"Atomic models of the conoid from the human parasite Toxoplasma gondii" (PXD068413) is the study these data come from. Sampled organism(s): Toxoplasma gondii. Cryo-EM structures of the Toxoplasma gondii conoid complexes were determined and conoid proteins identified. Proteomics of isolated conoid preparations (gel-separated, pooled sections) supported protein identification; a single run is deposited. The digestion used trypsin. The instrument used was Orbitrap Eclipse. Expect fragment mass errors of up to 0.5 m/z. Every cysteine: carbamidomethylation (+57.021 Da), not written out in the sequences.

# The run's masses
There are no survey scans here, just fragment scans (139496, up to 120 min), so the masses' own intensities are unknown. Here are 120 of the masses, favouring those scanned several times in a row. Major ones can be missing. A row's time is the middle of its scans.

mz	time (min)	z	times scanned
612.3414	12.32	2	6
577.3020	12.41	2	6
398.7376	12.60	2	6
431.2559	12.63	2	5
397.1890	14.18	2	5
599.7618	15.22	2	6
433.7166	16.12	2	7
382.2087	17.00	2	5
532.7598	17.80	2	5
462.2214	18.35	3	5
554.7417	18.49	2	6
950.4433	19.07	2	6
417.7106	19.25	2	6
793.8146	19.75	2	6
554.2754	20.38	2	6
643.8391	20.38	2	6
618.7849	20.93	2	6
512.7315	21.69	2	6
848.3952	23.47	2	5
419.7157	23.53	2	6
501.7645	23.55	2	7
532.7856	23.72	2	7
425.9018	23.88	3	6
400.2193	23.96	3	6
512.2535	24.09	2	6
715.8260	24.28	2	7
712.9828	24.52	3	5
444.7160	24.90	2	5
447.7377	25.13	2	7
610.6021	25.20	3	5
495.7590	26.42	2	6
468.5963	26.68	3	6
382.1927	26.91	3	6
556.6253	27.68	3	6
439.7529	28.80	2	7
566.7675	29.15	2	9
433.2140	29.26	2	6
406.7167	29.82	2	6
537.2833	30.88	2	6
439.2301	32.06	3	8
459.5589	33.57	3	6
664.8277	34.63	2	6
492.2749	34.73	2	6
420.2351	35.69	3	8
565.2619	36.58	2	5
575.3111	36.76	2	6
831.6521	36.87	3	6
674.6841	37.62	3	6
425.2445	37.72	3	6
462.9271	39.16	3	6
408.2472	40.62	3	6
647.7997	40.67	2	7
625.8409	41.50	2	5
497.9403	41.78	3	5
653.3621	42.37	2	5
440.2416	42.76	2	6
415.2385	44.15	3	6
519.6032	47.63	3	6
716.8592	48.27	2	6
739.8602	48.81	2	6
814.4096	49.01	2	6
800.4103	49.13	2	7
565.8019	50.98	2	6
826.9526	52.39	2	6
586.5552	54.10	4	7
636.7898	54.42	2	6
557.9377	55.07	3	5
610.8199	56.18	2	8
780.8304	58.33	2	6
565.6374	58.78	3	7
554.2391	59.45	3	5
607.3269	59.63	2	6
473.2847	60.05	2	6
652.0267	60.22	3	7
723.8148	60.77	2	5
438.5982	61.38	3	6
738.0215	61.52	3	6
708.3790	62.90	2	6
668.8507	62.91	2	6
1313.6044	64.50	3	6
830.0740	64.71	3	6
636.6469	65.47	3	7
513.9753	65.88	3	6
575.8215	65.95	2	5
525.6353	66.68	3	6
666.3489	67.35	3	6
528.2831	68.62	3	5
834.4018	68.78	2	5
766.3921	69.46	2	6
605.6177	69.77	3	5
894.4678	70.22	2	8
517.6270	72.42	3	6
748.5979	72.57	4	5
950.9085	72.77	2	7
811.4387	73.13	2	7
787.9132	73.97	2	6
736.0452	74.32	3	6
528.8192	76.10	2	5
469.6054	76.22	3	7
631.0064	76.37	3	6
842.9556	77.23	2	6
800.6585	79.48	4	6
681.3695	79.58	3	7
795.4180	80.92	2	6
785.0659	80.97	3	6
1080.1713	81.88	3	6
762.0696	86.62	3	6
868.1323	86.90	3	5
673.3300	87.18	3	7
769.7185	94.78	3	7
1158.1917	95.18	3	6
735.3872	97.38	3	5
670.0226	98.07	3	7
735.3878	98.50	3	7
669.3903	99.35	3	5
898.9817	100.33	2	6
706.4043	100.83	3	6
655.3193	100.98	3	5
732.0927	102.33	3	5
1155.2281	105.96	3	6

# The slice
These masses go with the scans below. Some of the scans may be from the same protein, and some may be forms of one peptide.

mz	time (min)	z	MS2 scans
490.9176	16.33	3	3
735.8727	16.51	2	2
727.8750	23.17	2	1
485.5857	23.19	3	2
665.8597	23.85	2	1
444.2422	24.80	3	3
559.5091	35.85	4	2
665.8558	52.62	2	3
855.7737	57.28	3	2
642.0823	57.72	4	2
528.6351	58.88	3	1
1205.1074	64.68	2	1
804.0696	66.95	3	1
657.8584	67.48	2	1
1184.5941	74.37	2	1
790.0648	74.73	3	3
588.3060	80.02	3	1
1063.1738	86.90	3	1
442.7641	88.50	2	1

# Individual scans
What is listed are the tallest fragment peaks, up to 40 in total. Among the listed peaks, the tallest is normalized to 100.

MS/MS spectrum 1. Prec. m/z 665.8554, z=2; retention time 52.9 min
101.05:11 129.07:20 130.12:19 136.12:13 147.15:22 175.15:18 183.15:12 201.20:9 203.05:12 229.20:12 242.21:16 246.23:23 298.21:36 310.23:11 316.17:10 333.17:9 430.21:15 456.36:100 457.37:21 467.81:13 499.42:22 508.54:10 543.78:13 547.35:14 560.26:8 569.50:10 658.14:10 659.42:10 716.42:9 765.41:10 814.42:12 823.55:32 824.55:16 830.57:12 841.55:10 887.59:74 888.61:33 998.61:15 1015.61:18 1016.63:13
Candidates, best first:
#1 DSLQGNM[Oxidation]IPIVK (confidence 0.99)
What each peak is:
456.36  y4
887.59  y8
298.21  b3-H2O
888.61  y8 isotope
246.23  y2
147.15  y1
457.37  y4 isotope
129.07  y1-H2O
175.15  a2
1015.61  y9
998.61  y9-NH3
1016.63  y9 isotope
203.05  b2
229.20  y2-NH3
830.57  y7
508.54  y9++
569.50  y5
316.17  b3
716.42  y6

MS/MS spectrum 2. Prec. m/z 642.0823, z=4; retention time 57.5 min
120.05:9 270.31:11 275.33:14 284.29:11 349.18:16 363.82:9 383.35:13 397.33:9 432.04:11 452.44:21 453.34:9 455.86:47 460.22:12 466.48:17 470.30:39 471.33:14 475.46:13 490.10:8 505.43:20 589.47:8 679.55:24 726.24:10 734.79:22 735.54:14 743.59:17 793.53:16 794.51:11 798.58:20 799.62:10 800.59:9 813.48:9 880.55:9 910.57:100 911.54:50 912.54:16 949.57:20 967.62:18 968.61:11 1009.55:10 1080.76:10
Candidates, best first:
#1 RLISPPESSLQSNFVPSHEEVGR (confidence 0.99)
What each peak is:
910.57  y8
911.54  y8 isotope
455.86  y8++
470.30  b4
679.55  y12++
452.44  b4-H2O
505.43  y9++
949.57  b9-H2O
967.62  b9
743.59  y13++
793.53  b7
471.33  b4 isotope
383.35  b3
460.22  y4
270.31  b2
968.61  b9 isotope
284.29  b5++
794.51  b7 isotope
1009.55  y9
1080.76  b10
726.24  y6
397.33  b7++
120.05  imm(F)
813.48  y7
453.34  b4-H2O isotope
363.82  y6++
880.55  b8
589.47  y5

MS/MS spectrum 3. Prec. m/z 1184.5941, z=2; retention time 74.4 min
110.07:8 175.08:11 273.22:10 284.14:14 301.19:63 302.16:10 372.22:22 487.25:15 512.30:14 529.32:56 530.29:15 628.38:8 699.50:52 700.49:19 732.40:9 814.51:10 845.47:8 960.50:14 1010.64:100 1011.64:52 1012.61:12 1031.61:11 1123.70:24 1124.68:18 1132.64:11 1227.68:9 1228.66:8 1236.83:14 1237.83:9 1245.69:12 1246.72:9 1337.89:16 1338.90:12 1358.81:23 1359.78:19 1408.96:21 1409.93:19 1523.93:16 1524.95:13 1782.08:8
Candidates, best first:
#1 YHADTGSLDATLLPVDAVPQER (confidence 0.99)
What each peak is:
1010.64  y9
301.19  b2
529.32  y4
1011.64  y9 isotope
699.50  y6
1123.70  y10
1358.81  b13
372.22  b3
1408.96  y13
1409.93  y13 isotope
700.49  y6 isotope
1359.78  b13 isotope
1124.68  y10 isotope
1337.89  y12
1523.93  y14
487.25  b4
530.29  y4 isotope
1236.83  y11
960.50  b9
512.30  y4-NH3
1524.95  y14 isotope
1338.90  y12 isotope
1245.69  b12
1031.61  b10
175.08  y1
1132.64  b11
273.22  a2
814.51  y7
732.40  b7
1227.68  b12-H2O
1237.83  y11 isotope
1246.72  b12 isotope
845.47  b8
110.07  imm(H)
628.38  y5

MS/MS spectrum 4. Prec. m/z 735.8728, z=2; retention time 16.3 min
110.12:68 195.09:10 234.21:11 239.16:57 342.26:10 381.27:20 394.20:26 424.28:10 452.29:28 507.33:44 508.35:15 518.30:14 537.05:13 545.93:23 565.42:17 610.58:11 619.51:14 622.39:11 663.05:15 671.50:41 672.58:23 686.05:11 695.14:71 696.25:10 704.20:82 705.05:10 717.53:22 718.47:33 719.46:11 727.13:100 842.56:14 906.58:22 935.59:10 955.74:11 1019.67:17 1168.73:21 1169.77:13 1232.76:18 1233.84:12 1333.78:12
Candidates, best first:
#1 HTNVLSTSLHM[Oxidation]SK (confidence 0.99)
What each peak is:
727.13  p-H2O++
239.16  b2
718.47  y6
452.29  b4
545.93  b10++
906.58  y8
381.27  y3
1232.76  y11
1019.67  y9
565.42  b5
663.05  b12++
518.30  y4
619.51  b11++
1233.84  y11 isotope
1333.78  y12
234.21  y2
719.46  y6 isotope
935.59  b9-H2O
424.28  a4

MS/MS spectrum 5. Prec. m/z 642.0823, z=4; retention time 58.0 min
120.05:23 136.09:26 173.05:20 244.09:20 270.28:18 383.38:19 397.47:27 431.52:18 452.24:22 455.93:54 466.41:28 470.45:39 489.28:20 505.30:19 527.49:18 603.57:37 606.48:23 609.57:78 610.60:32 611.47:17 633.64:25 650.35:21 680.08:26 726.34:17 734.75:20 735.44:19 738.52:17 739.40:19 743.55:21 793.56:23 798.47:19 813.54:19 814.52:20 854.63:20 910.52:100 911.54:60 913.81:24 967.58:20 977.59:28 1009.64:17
Same precursor as scan 2 and at about the same time. The peaks in common include scan 2's b9, y6, y7, y8, y8++, y9, y9++ and y13++.
Candidates, best first:
#1 RLISPPESSLQSNFVPSHEEVGR (confidence 0.90)
What each peak is:
910.52  y8
911.54  y8 isotope
455.93  y8++
470.45  b4
397.47  b7++
120.05  imm(F)
793.56  b7
743.55  y13++
967.58  b9
383.38  b3
505.30  y9++
813.54  y7
270.28  b2
1009.64  y9
726.34  y6

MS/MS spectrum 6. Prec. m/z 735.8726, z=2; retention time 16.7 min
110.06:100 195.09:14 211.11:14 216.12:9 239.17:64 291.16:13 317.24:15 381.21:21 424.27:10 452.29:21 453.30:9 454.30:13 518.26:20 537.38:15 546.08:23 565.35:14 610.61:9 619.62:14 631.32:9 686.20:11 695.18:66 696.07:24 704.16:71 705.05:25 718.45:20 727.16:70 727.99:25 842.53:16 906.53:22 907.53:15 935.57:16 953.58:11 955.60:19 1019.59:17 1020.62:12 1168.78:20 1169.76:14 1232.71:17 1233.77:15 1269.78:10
Same precursor as scan 4 and at about the same time. Shared peaks include scan 4's b5, b10++, y3, y4, y6, y8, y9 and y11.
Candidates, best first:
#1 HTNVLSTSLHM[Oxidation]SK (confidence 0.99)
What each peak is:
727.16  p-H2O++
239.17  b2
546.08  b10++
906.53  y8
452.29  b4
381.21  y3
718.45  y6
518.26  y4
1232.71  y11
1019.59  y9
935.57  b9-H2O
907.53  y8 isotope
1233.77  y11 isotope
537.38  a5
565.35  b5
211.11  a2
1020.62  y9 isotope
953.58  b9
424.27  a4
631.32  y5
216.12  y2-H2O

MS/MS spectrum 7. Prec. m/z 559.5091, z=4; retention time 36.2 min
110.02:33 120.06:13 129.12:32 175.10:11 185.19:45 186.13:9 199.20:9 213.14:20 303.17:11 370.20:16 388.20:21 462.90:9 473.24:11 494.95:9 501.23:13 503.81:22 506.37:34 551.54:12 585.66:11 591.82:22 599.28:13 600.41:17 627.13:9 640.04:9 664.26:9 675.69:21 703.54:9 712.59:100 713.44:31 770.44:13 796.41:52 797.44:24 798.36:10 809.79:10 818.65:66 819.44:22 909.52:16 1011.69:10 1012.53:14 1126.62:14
Candidates, best first:
#1 VLSYHPDPEADSKGCFEQR (confidence 0.99)
What each peak is:
712.59  y12++
818.65  y14++
796.41  y6
185.19  a2
506.37  y8++
110.02  imm(H)
797.44  y6 isotope
591.82  y15+++
213.14  b2
600.41  b5
909.52  b8
1126.62  y9
120.06  imm(F)
599.28  y10++
303.17  y2
175.10  y1
462.90  y7++
664.26  y11++
703.54  y12-H2O++

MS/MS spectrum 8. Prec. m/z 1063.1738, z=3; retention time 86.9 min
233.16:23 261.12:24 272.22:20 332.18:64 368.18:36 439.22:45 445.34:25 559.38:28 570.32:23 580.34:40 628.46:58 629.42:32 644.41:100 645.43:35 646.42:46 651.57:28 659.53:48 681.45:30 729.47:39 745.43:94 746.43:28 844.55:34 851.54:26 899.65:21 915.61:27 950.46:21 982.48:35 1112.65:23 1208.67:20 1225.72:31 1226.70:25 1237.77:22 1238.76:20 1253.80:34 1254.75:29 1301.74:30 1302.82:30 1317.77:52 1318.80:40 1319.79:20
Candidates, best first:
#1 QQQAMYTGFGLPYALNSPSAM[Oxidation]AVTPGM[Oxidation]APR (confidence 0.90)
What each peak is:
644.41  y6
745.43  y7
1317.77  y13
659.53  y13++
1318.80  y13 isotope
645.43  y6 isotope
844.55  y8
1225.72  b11
559.38  a5
746.43  y7 isotope
915.61  y9
851.54  b7
1226.70  b11 isotope
570.32  b5-NH3
1112.65  b10
1208.67  b11-NH3
272.22  y2

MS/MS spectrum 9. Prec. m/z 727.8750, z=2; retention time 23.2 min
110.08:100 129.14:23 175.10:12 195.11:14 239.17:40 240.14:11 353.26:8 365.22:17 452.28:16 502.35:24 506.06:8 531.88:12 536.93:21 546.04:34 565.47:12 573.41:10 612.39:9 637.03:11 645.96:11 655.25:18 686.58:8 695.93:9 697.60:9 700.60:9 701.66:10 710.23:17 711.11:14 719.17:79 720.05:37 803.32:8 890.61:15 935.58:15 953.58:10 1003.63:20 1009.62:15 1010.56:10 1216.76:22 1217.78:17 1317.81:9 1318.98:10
Relative to scan 6, the neutral mass is about 16.00 Da lighter. Shared peaks include that scan's b2, b4, b5, b9 and b10++. Shifted by that mass: scan 6's y3 to 365.22, y4 to 502.35, y8 to 890.61, y9 to 1003.63, y11 to 1216.76.
Candidates, best first:
#1 HTNVLSTSLHMSK (confidence 0.99)
What each peak is:
719.17  p-H2O++
239.17  b2
546.04  b10++
502.35  y4
129.14  y1-H2O
1216.76  y11
1003.63  y9
365.22  y3
1217.78  y11 isotope
452.28  b4
890.61  y8
935.58  b9-H2O
565.47  b5
953.58  b9
1317.81  y12
353.26  b3

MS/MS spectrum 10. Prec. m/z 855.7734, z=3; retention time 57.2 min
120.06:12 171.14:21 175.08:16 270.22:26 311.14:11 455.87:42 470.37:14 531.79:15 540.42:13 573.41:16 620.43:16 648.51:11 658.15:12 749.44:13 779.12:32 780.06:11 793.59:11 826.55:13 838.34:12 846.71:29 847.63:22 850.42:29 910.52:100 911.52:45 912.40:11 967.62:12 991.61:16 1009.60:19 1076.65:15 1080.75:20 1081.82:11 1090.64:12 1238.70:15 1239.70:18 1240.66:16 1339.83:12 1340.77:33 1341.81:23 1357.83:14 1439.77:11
The same neutral mass as scan 2, at another charge and at about the same time. Recurring here: scan 2's b2, b4, b7, b9, b10, y8, y8++ and y9.
Candidates, best first:
#1 RLISPPESSLQSNFVPSHEEVGR (confidence 0.90)
What each peak is:
910.52  y8
911.52  y8 isotope
455.87  y8++
779.12  b14++
270.22  b2
1080.75  b10
1009.60  y9
175.08  y1
470.37  b4
1357.83  y12
967.62  b9
120.06  imm(F)
648.51  b12++
1081.82  b10 isotope
793.59  b7

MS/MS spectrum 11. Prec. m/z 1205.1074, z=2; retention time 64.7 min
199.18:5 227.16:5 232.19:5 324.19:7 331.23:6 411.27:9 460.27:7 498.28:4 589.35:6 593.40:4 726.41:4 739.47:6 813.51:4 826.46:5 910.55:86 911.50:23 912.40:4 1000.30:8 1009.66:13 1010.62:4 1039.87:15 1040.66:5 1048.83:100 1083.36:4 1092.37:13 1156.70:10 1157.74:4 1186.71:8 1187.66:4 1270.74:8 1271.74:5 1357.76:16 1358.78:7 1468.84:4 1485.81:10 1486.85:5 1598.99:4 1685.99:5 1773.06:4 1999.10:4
Compared with scan 10, the neutral mass is about 156.10 Da lighter. The peaks in common include that scan's y8, y9 and y12.
Candidates, best first:
#1 LISPPESSLQSNFVPSHEEVGR (confidence 0.99)
What each peak is:
1048.83  y19++
910.55  y8
911.50  y8 isotope
1357.76  y12
1039.87  y19-H2O++ or b19++
1092.37  y20++
1009.66  y9
1485.81  y13
1156.70  y10
411.27  b4
1000.30  y18++
1270.74  y11
1358.78  y12 isotope
460.27  y4
331.23  y3
589.35  y5
227.16  b2
199.18  a2
1486.85  y13 isotope
1685.99  y15
232.19  y2
1271.74  y11 isotope
726.41  y6
1773.06  y16
813.51  y7
1157.74  y10 isotope
1598.99  y14
1010.62  y9 isotope
1999.10  y18
1468.84  y13-NH3

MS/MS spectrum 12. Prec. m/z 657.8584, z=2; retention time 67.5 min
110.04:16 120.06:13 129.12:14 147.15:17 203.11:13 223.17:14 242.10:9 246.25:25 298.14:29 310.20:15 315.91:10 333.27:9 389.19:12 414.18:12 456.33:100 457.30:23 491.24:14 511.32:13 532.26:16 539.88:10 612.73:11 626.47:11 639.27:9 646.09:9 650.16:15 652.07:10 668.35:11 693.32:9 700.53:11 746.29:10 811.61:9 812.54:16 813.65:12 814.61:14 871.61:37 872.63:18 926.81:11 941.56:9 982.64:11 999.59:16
Relative to scan 1, this peptide measures about 15.99 Da lighter. Shared peaks include that scan's b2, y1, y2 and y4. Shifted by that mass: scan 1's y6 to 700.53, y7 to 814.61, y8 to 871.61, y9 to 999.59.
Candidates, best first:
#1 DSLQGNMIPIVK (confidence 0.99)
What each peak is:
456.33  y4
871.61  y8
298.14  b3-H2O
246.25  y2
457.30  y4 isotope
872.63  y8 isotope
147.15  y1
999.59  y9
814.61  y7
129.12  y1-H2O
203.11  b2
700.53  y6
746.29  b7

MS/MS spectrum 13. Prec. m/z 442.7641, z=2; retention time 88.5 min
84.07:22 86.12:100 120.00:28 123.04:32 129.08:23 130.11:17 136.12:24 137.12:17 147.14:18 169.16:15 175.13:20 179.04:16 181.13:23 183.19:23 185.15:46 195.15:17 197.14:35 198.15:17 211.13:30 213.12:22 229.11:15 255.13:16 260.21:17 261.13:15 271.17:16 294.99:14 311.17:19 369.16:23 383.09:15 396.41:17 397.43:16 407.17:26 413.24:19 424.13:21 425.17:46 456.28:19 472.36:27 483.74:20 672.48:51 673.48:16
Candidates, best first: no confident match

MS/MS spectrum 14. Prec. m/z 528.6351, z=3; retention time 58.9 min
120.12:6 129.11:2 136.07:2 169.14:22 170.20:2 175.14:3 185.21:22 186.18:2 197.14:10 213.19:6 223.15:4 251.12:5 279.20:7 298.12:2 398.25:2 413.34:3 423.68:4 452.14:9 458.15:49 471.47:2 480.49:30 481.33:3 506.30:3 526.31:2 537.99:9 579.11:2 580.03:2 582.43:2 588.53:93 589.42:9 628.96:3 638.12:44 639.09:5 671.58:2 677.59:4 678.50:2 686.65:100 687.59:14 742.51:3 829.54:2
Candidates, best first:
#1 LVPVTDLSPRPSFR (confidence 0.99)
What each peak is:
686.65  y12++
588.53  y10++ or b11++
458.15  y12+++
638.12  y11++
480.49  y8++
185.21  a2
537.99  y9++
213.19  b2
120.12  imm(F)
423.68  y7++
175.14  y1
628.96  y11-H2O++
413.34  b8++
506.30  y4

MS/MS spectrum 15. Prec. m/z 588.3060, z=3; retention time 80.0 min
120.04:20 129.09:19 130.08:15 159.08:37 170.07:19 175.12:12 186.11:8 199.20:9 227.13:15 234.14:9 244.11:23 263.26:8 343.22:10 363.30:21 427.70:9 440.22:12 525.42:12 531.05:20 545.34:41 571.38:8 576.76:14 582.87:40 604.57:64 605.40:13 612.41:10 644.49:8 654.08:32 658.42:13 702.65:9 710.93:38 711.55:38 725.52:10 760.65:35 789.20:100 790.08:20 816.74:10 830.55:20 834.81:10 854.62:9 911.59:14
Candidates, best first:
#1 WGVNVFGYDLSPPRR (confidence 0.99)
What each peak is:
789.20  y14++
604.57  y10++
710.93  y12++
159.08  imm(W)
760.65  y13++
654.08  y11++
244.11  b2
363.30  y6++
120.04  imm(F)
531.05  y9++
576.76  b10++
440.22  b4-NH3
175.12  y1
525.42  y4
725.52  y6
343.22  b3
612.41  y5
263.26  y4++

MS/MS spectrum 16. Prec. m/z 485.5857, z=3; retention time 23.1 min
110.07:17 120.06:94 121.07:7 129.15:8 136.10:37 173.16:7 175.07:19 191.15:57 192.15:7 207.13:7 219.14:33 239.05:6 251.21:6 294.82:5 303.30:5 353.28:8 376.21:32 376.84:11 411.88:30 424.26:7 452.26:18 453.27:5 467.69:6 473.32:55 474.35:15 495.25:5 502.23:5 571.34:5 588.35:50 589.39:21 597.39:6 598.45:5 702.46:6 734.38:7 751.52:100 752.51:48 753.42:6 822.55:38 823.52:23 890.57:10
The same neutral mass as scan 9, in a different charge state and at about the same time. The peaks in common include scan 9's b2, b3, b4 and y8.
Candidates, best first:
#1 HTNVLSTSLHMSK (confidence 0.85)
What each peak is:
120.06  b2++
411.88  b8-H2O++
452.26  b4
110.07  imm(H)
890.57  y8
129.15  y1-H2O
353.28  b3
702.46  y6
597.39  y5-H2O
239.05  b2
453.27  b4 isotope

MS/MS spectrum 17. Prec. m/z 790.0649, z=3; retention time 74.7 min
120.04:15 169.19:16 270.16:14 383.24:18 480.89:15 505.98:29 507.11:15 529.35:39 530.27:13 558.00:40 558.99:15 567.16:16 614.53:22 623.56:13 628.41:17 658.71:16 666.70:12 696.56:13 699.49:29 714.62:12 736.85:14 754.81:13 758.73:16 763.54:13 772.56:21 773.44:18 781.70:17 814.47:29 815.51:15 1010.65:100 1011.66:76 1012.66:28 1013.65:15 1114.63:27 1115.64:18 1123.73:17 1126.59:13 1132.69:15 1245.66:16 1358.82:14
Same neutral mass as scan 3, in a different charge state and at about the same time. Shared peaks include scan 3's b12, b13, y4, y5, y6, y7, y9 and y10.
Candidates, best first:
#1 YHADTGSLDATLLPVDAVPQER (confidence 0.90)
What each peak is:
1010.65  y9
1011.66  y9 isotope
558.00  b11-H2O++
529.35  y4
505.98  y9++
814.47  y7
699.49  y6
614.53  b12-H2O++
1123.73  y10
628.41  y5
567.16  b11++
1245.66  b12
480.89  b9++
815.51  y7 isotope
1132.69  b11
1358.82  b13
623.56  b12++
530.27  y4 isotope

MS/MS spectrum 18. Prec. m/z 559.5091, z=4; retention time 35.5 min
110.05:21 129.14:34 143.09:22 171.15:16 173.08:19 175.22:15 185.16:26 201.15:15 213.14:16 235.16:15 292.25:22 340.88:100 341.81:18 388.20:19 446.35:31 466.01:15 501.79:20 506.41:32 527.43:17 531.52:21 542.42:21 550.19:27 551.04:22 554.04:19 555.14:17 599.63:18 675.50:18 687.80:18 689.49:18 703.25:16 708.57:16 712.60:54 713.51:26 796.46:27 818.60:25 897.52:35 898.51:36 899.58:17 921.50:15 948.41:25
Same precursor as scan 7. The peaks in common include that scan's b2, y1, y6, y8++, y10++, y12++ and y14++.
Candidates, best first:
#1 VLSYHPDPEADSKGCFEQR (confidence 0.90)
What each peak is:
712.60  y12++
506.41  y8++
796.46  y6
185.16  a2
818.60  y14++
110.05  imm(H)
599.63  y10++
687.80  b18+++
213.14  b2
175.22  y1

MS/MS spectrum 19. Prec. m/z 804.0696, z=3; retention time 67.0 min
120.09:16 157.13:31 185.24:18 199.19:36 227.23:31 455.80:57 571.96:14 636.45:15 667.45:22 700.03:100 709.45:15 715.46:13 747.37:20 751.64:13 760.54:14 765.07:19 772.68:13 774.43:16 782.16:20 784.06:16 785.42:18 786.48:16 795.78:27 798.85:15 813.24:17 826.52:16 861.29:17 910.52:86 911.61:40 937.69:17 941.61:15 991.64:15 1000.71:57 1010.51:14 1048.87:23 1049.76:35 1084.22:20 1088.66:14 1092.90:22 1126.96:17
Compared with scan 11, this peptide measures about 0.99 Da heavier. The peaks in common include that scan's b2, y7, y8, y18++ and y19++.
Candidates, best first:
#1 LISPPESSLQSN[Deamidated]FVPSHEEVGR (confidence 0.50)
#2 LISPPESSLQ[Deamidated]SNFVPSHEEVGR (confidence 0.10)
What each peak is (best match):
700.03  y19+++
910.52  y8
455.80  y8++
1000.71  y18++
199.19  a2
157.13  y1-H2O
227.23  b2
1048.87  y19++
1092.90  y20++
667.45  y18+++
813.24  y7
120.09  imm(F)
636.45  y11++
991.64  y9-H2O or y18-H2O++
709.45  y6-NH3

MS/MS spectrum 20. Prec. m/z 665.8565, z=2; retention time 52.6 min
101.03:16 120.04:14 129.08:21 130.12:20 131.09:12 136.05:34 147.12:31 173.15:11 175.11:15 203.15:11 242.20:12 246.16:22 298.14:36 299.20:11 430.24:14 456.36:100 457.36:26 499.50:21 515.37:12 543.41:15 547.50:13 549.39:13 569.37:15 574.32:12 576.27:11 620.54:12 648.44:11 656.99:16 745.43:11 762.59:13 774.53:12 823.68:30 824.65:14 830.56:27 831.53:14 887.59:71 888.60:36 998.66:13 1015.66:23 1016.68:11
Same precursor as scan 1 and at about the same time. Recurring here: that scan's b2, y1, y2, y4, y5, y7, y8 and y9.
Candidates, best first:
#1 DSLQGNM[Oxidation]IPIVK (confidence 0.99)
What each peak is:
456.36  y4
887.59  y8
298.14  b3-H2O
888.60  y8 isotope
147.12  y1
830.56  y7
457.36  y4 isotope
1015.66  y9
246.16  y2
129.08  y1-H2O
656.99  p-H2O++
569.37  y5
175.11  a2
831.53  y7 isotope
998.66  y9-NH3
1016.68  y9 isotope
745.43  b7-NH3
203.15  b2

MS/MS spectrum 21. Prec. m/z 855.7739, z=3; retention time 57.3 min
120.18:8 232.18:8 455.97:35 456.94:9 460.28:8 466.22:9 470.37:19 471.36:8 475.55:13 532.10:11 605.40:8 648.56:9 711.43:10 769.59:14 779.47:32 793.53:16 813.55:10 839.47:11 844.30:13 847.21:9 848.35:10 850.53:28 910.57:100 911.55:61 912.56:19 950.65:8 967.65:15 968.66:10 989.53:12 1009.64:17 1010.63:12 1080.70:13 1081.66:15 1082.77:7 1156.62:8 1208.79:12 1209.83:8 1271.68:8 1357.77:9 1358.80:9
The same neutral mass as scan 2, in a different charge state and at about the same time. Recurring here: that scan's b7, b9, b10, y4, y7, y8, y8++ and y9.
Candidates, best first:
#1 RLISPPESSLQSNFVPSHEEVGR (confidence 0.99)
What each peak is:
910.57  y8
911.55  y8 isotope
455.97  y8++
470.37  b4
1009.64  y9
793.53  b7
967.65  b9
1080.70  b10
1208.79  b11
1010.63  y9 isotope
968.66  b9 isotope
813.55  y7
1357.77  y12
1358.80  y12 isotope
648.56  b12++
1156.62  y10
460.28  y4
950.65  b9-NH3
471.36  b4 isotope
1209.83  b11 isotope
232.18  y2
120.18  imm(F)

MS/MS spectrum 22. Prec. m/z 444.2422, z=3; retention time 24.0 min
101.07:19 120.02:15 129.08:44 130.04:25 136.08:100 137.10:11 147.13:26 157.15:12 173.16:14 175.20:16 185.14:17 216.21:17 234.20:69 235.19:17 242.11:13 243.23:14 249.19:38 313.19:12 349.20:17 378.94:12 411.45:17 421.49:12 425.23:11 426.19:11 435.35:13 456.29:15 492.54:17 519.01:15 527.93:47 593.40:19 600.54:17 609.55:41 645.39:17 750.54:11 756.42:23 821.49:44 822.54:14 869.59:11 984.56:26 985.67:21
Candidates, best first:
#1 LYALRDHLDSK (confidence 0.99)
What each peak is:
136.08  imm(Y)
234.20  y2
527.93  y9++
129.08  y1-H2O
609.55  y10++
249.19  a2
147.13  y1
492.54  y8++
349.20  y3
216.21  y2-H2O
519.01  y9-H2O++
435.35  b7++
869.59  b7

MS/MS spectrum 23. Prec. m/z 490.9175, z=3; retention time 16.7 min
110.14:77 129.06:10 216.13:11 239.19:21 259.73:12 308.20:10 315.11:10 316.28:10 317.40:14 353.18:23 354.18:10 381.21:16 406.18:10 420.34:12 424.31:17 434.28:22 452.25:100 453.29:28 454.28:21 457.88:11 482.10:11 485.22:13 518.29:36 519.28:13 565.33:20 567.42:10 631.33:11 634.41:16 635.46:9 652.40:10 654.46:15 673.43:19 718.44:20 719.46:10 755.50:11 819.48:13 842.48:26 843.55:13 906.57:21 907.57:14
The same neutral mass as scan 6, at another charge and at about the same time. Shared peaks include scan 6's b2, b4, b5, y3, y4, y5, y6 and y8.
Candidates, best first:
#1 HTNVLSTSLHM[Oxidation]SK (confidence 0.99)
What each peak is:
452.25  b4
110.14  imm(H)
518.29  y4
453.29  b4 isotope
353.18  b3
434.28  b4-H2O
906.57  y8
239.19  b2
718.44  y6
565.33  b5
424.31  a4
634.41  b6-H2O
381.21  y3
907.57  y8 isotope
819.48  y7
519.28  y4 isotope
485.22  p-H2O+++
259.73  y4++
631.33  y5
652.40  b6
719.46  y6 isotope

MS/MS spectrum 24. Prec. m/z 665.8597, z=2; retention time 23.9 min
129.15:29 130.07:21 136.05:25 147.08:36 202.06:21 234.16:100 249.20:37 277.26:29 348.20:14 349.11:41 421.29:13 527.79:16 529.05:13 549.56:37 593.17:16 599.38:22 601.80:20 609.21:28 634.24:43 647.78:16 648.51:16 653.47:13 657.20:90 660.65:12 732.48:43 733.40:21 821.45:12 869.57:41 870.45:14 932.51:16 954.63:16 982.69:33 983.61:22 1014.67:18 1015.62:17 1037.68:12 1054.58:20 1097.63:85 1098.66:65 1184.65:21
Same neutral mass as scan 22, at another charge and at about the same time. Recurring here: that scan's b7, y1, y2, y3 and y9++.
Candidates, best first:
#1 LYALRDHLDSK (confidence 0.99)
What each peak is:
234.16  y2
657.20  p-H2O++
1097.63  b9
1098.66  b9 isotope
732.48  b6
349.11  y3
869.57  b7
249.20  a2
549.56  b9++
147.08  y1
982.69  b8
277.26  b2
129.15  y1-H2O
136.05  imm(Y)
599.38  y5
983.61  y8
733.40  b6 isotope
1184.65  b10
1054.58  y9
954.63  a8
527.79  y9++
348.20  b3
870.45  y7
1037.68  y9-NH3

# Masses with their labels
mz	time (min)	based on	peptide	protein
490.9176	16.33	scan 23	HTNVLSTSLHM[Oxidation]SK	Uncharacterized protein (S8EZW4)
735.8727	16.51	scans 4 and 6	HTNVLSTSLHM[Oxidation]SK	Uncharacterized protein (S8EZW4)
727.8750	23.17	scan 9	HTNVLSTSLHMSK	Uncharacterized protein (S8EZW4)
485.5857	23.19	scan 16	HTNVLSTSLHMSK	Uncharacterized protein (S8EZW4)
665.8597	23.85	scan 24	LYALRDHLDSK	Uncharacterized protein (S8EZW4)
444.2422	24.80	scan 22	LYALRDHLDSK	Uncharacterized protein (S8EZW4)
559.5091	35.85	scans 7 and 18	VLSYHPDPEADSKGCFEQR	Uncharacterized protein (S8EZW4)
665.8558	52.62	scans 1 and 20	DSLQGNM[Oxidation]IPIVK	Uncharacterized protein (S8EZW4)
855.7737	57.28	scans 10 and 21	RLISPPESSLQSNFVPSHEEVGR	Uncharacterized protein (S8EZW4)
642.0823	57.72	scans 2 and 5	RLISPPESSLQSNFVPSHEEVGR	Uncharacterized protein (S8EZW4)
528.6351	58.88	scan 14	LVPVTDLSPRPSFR	Uncharacterized protein (S8EZW4)
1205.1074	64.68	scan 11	LISPPESSLQSNFVPSHEEVGR	Uncharacterized protein (S8EZW4)
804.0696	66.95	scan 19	LISPPESSLQSN[Deamidated]FVPSHEEVGR (uncertain)	Uncharacterized protein (S8EZW4), if the peptide is right
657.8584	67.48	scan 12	DSLQGNMIPIVK	Uncharacterized protein (S8EZW4)
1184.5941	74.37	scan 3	YHADTGSLDATLLPVDAVPQER	Uncharacterized protein (S8EZW4)
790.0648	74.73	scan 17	YHADTGSLDATLLPVDAVPQER	Uncharacterized protein (S8EZW4)
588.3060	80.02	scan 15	WGVNVFGYDLSPPRR	Uncharacterized protein (S8EZW4)
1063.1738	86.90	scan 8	QQQAMYTGFGLPYALNSPSAM[Oxidation]AVTPGM[Oxidation]APR	Uncharacterized protein (A0A125YPL6)
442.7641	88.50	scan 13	unlabelled	-

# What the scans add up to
- Scans 1, 2, 3, 4, 5, 6, 7, 9, 10, 11, 12, 14, 15, 16, 17, 18, 20, 21, 22, 23 and 24: 9 peptides of Uncharacterized protein (TGME49_235380, S8EZW4). These scans cover residues 402-420, 437-451, 454-464, 481-529, 533-555 and 565-576 of its 583 residues. Scan 19 may belong here too.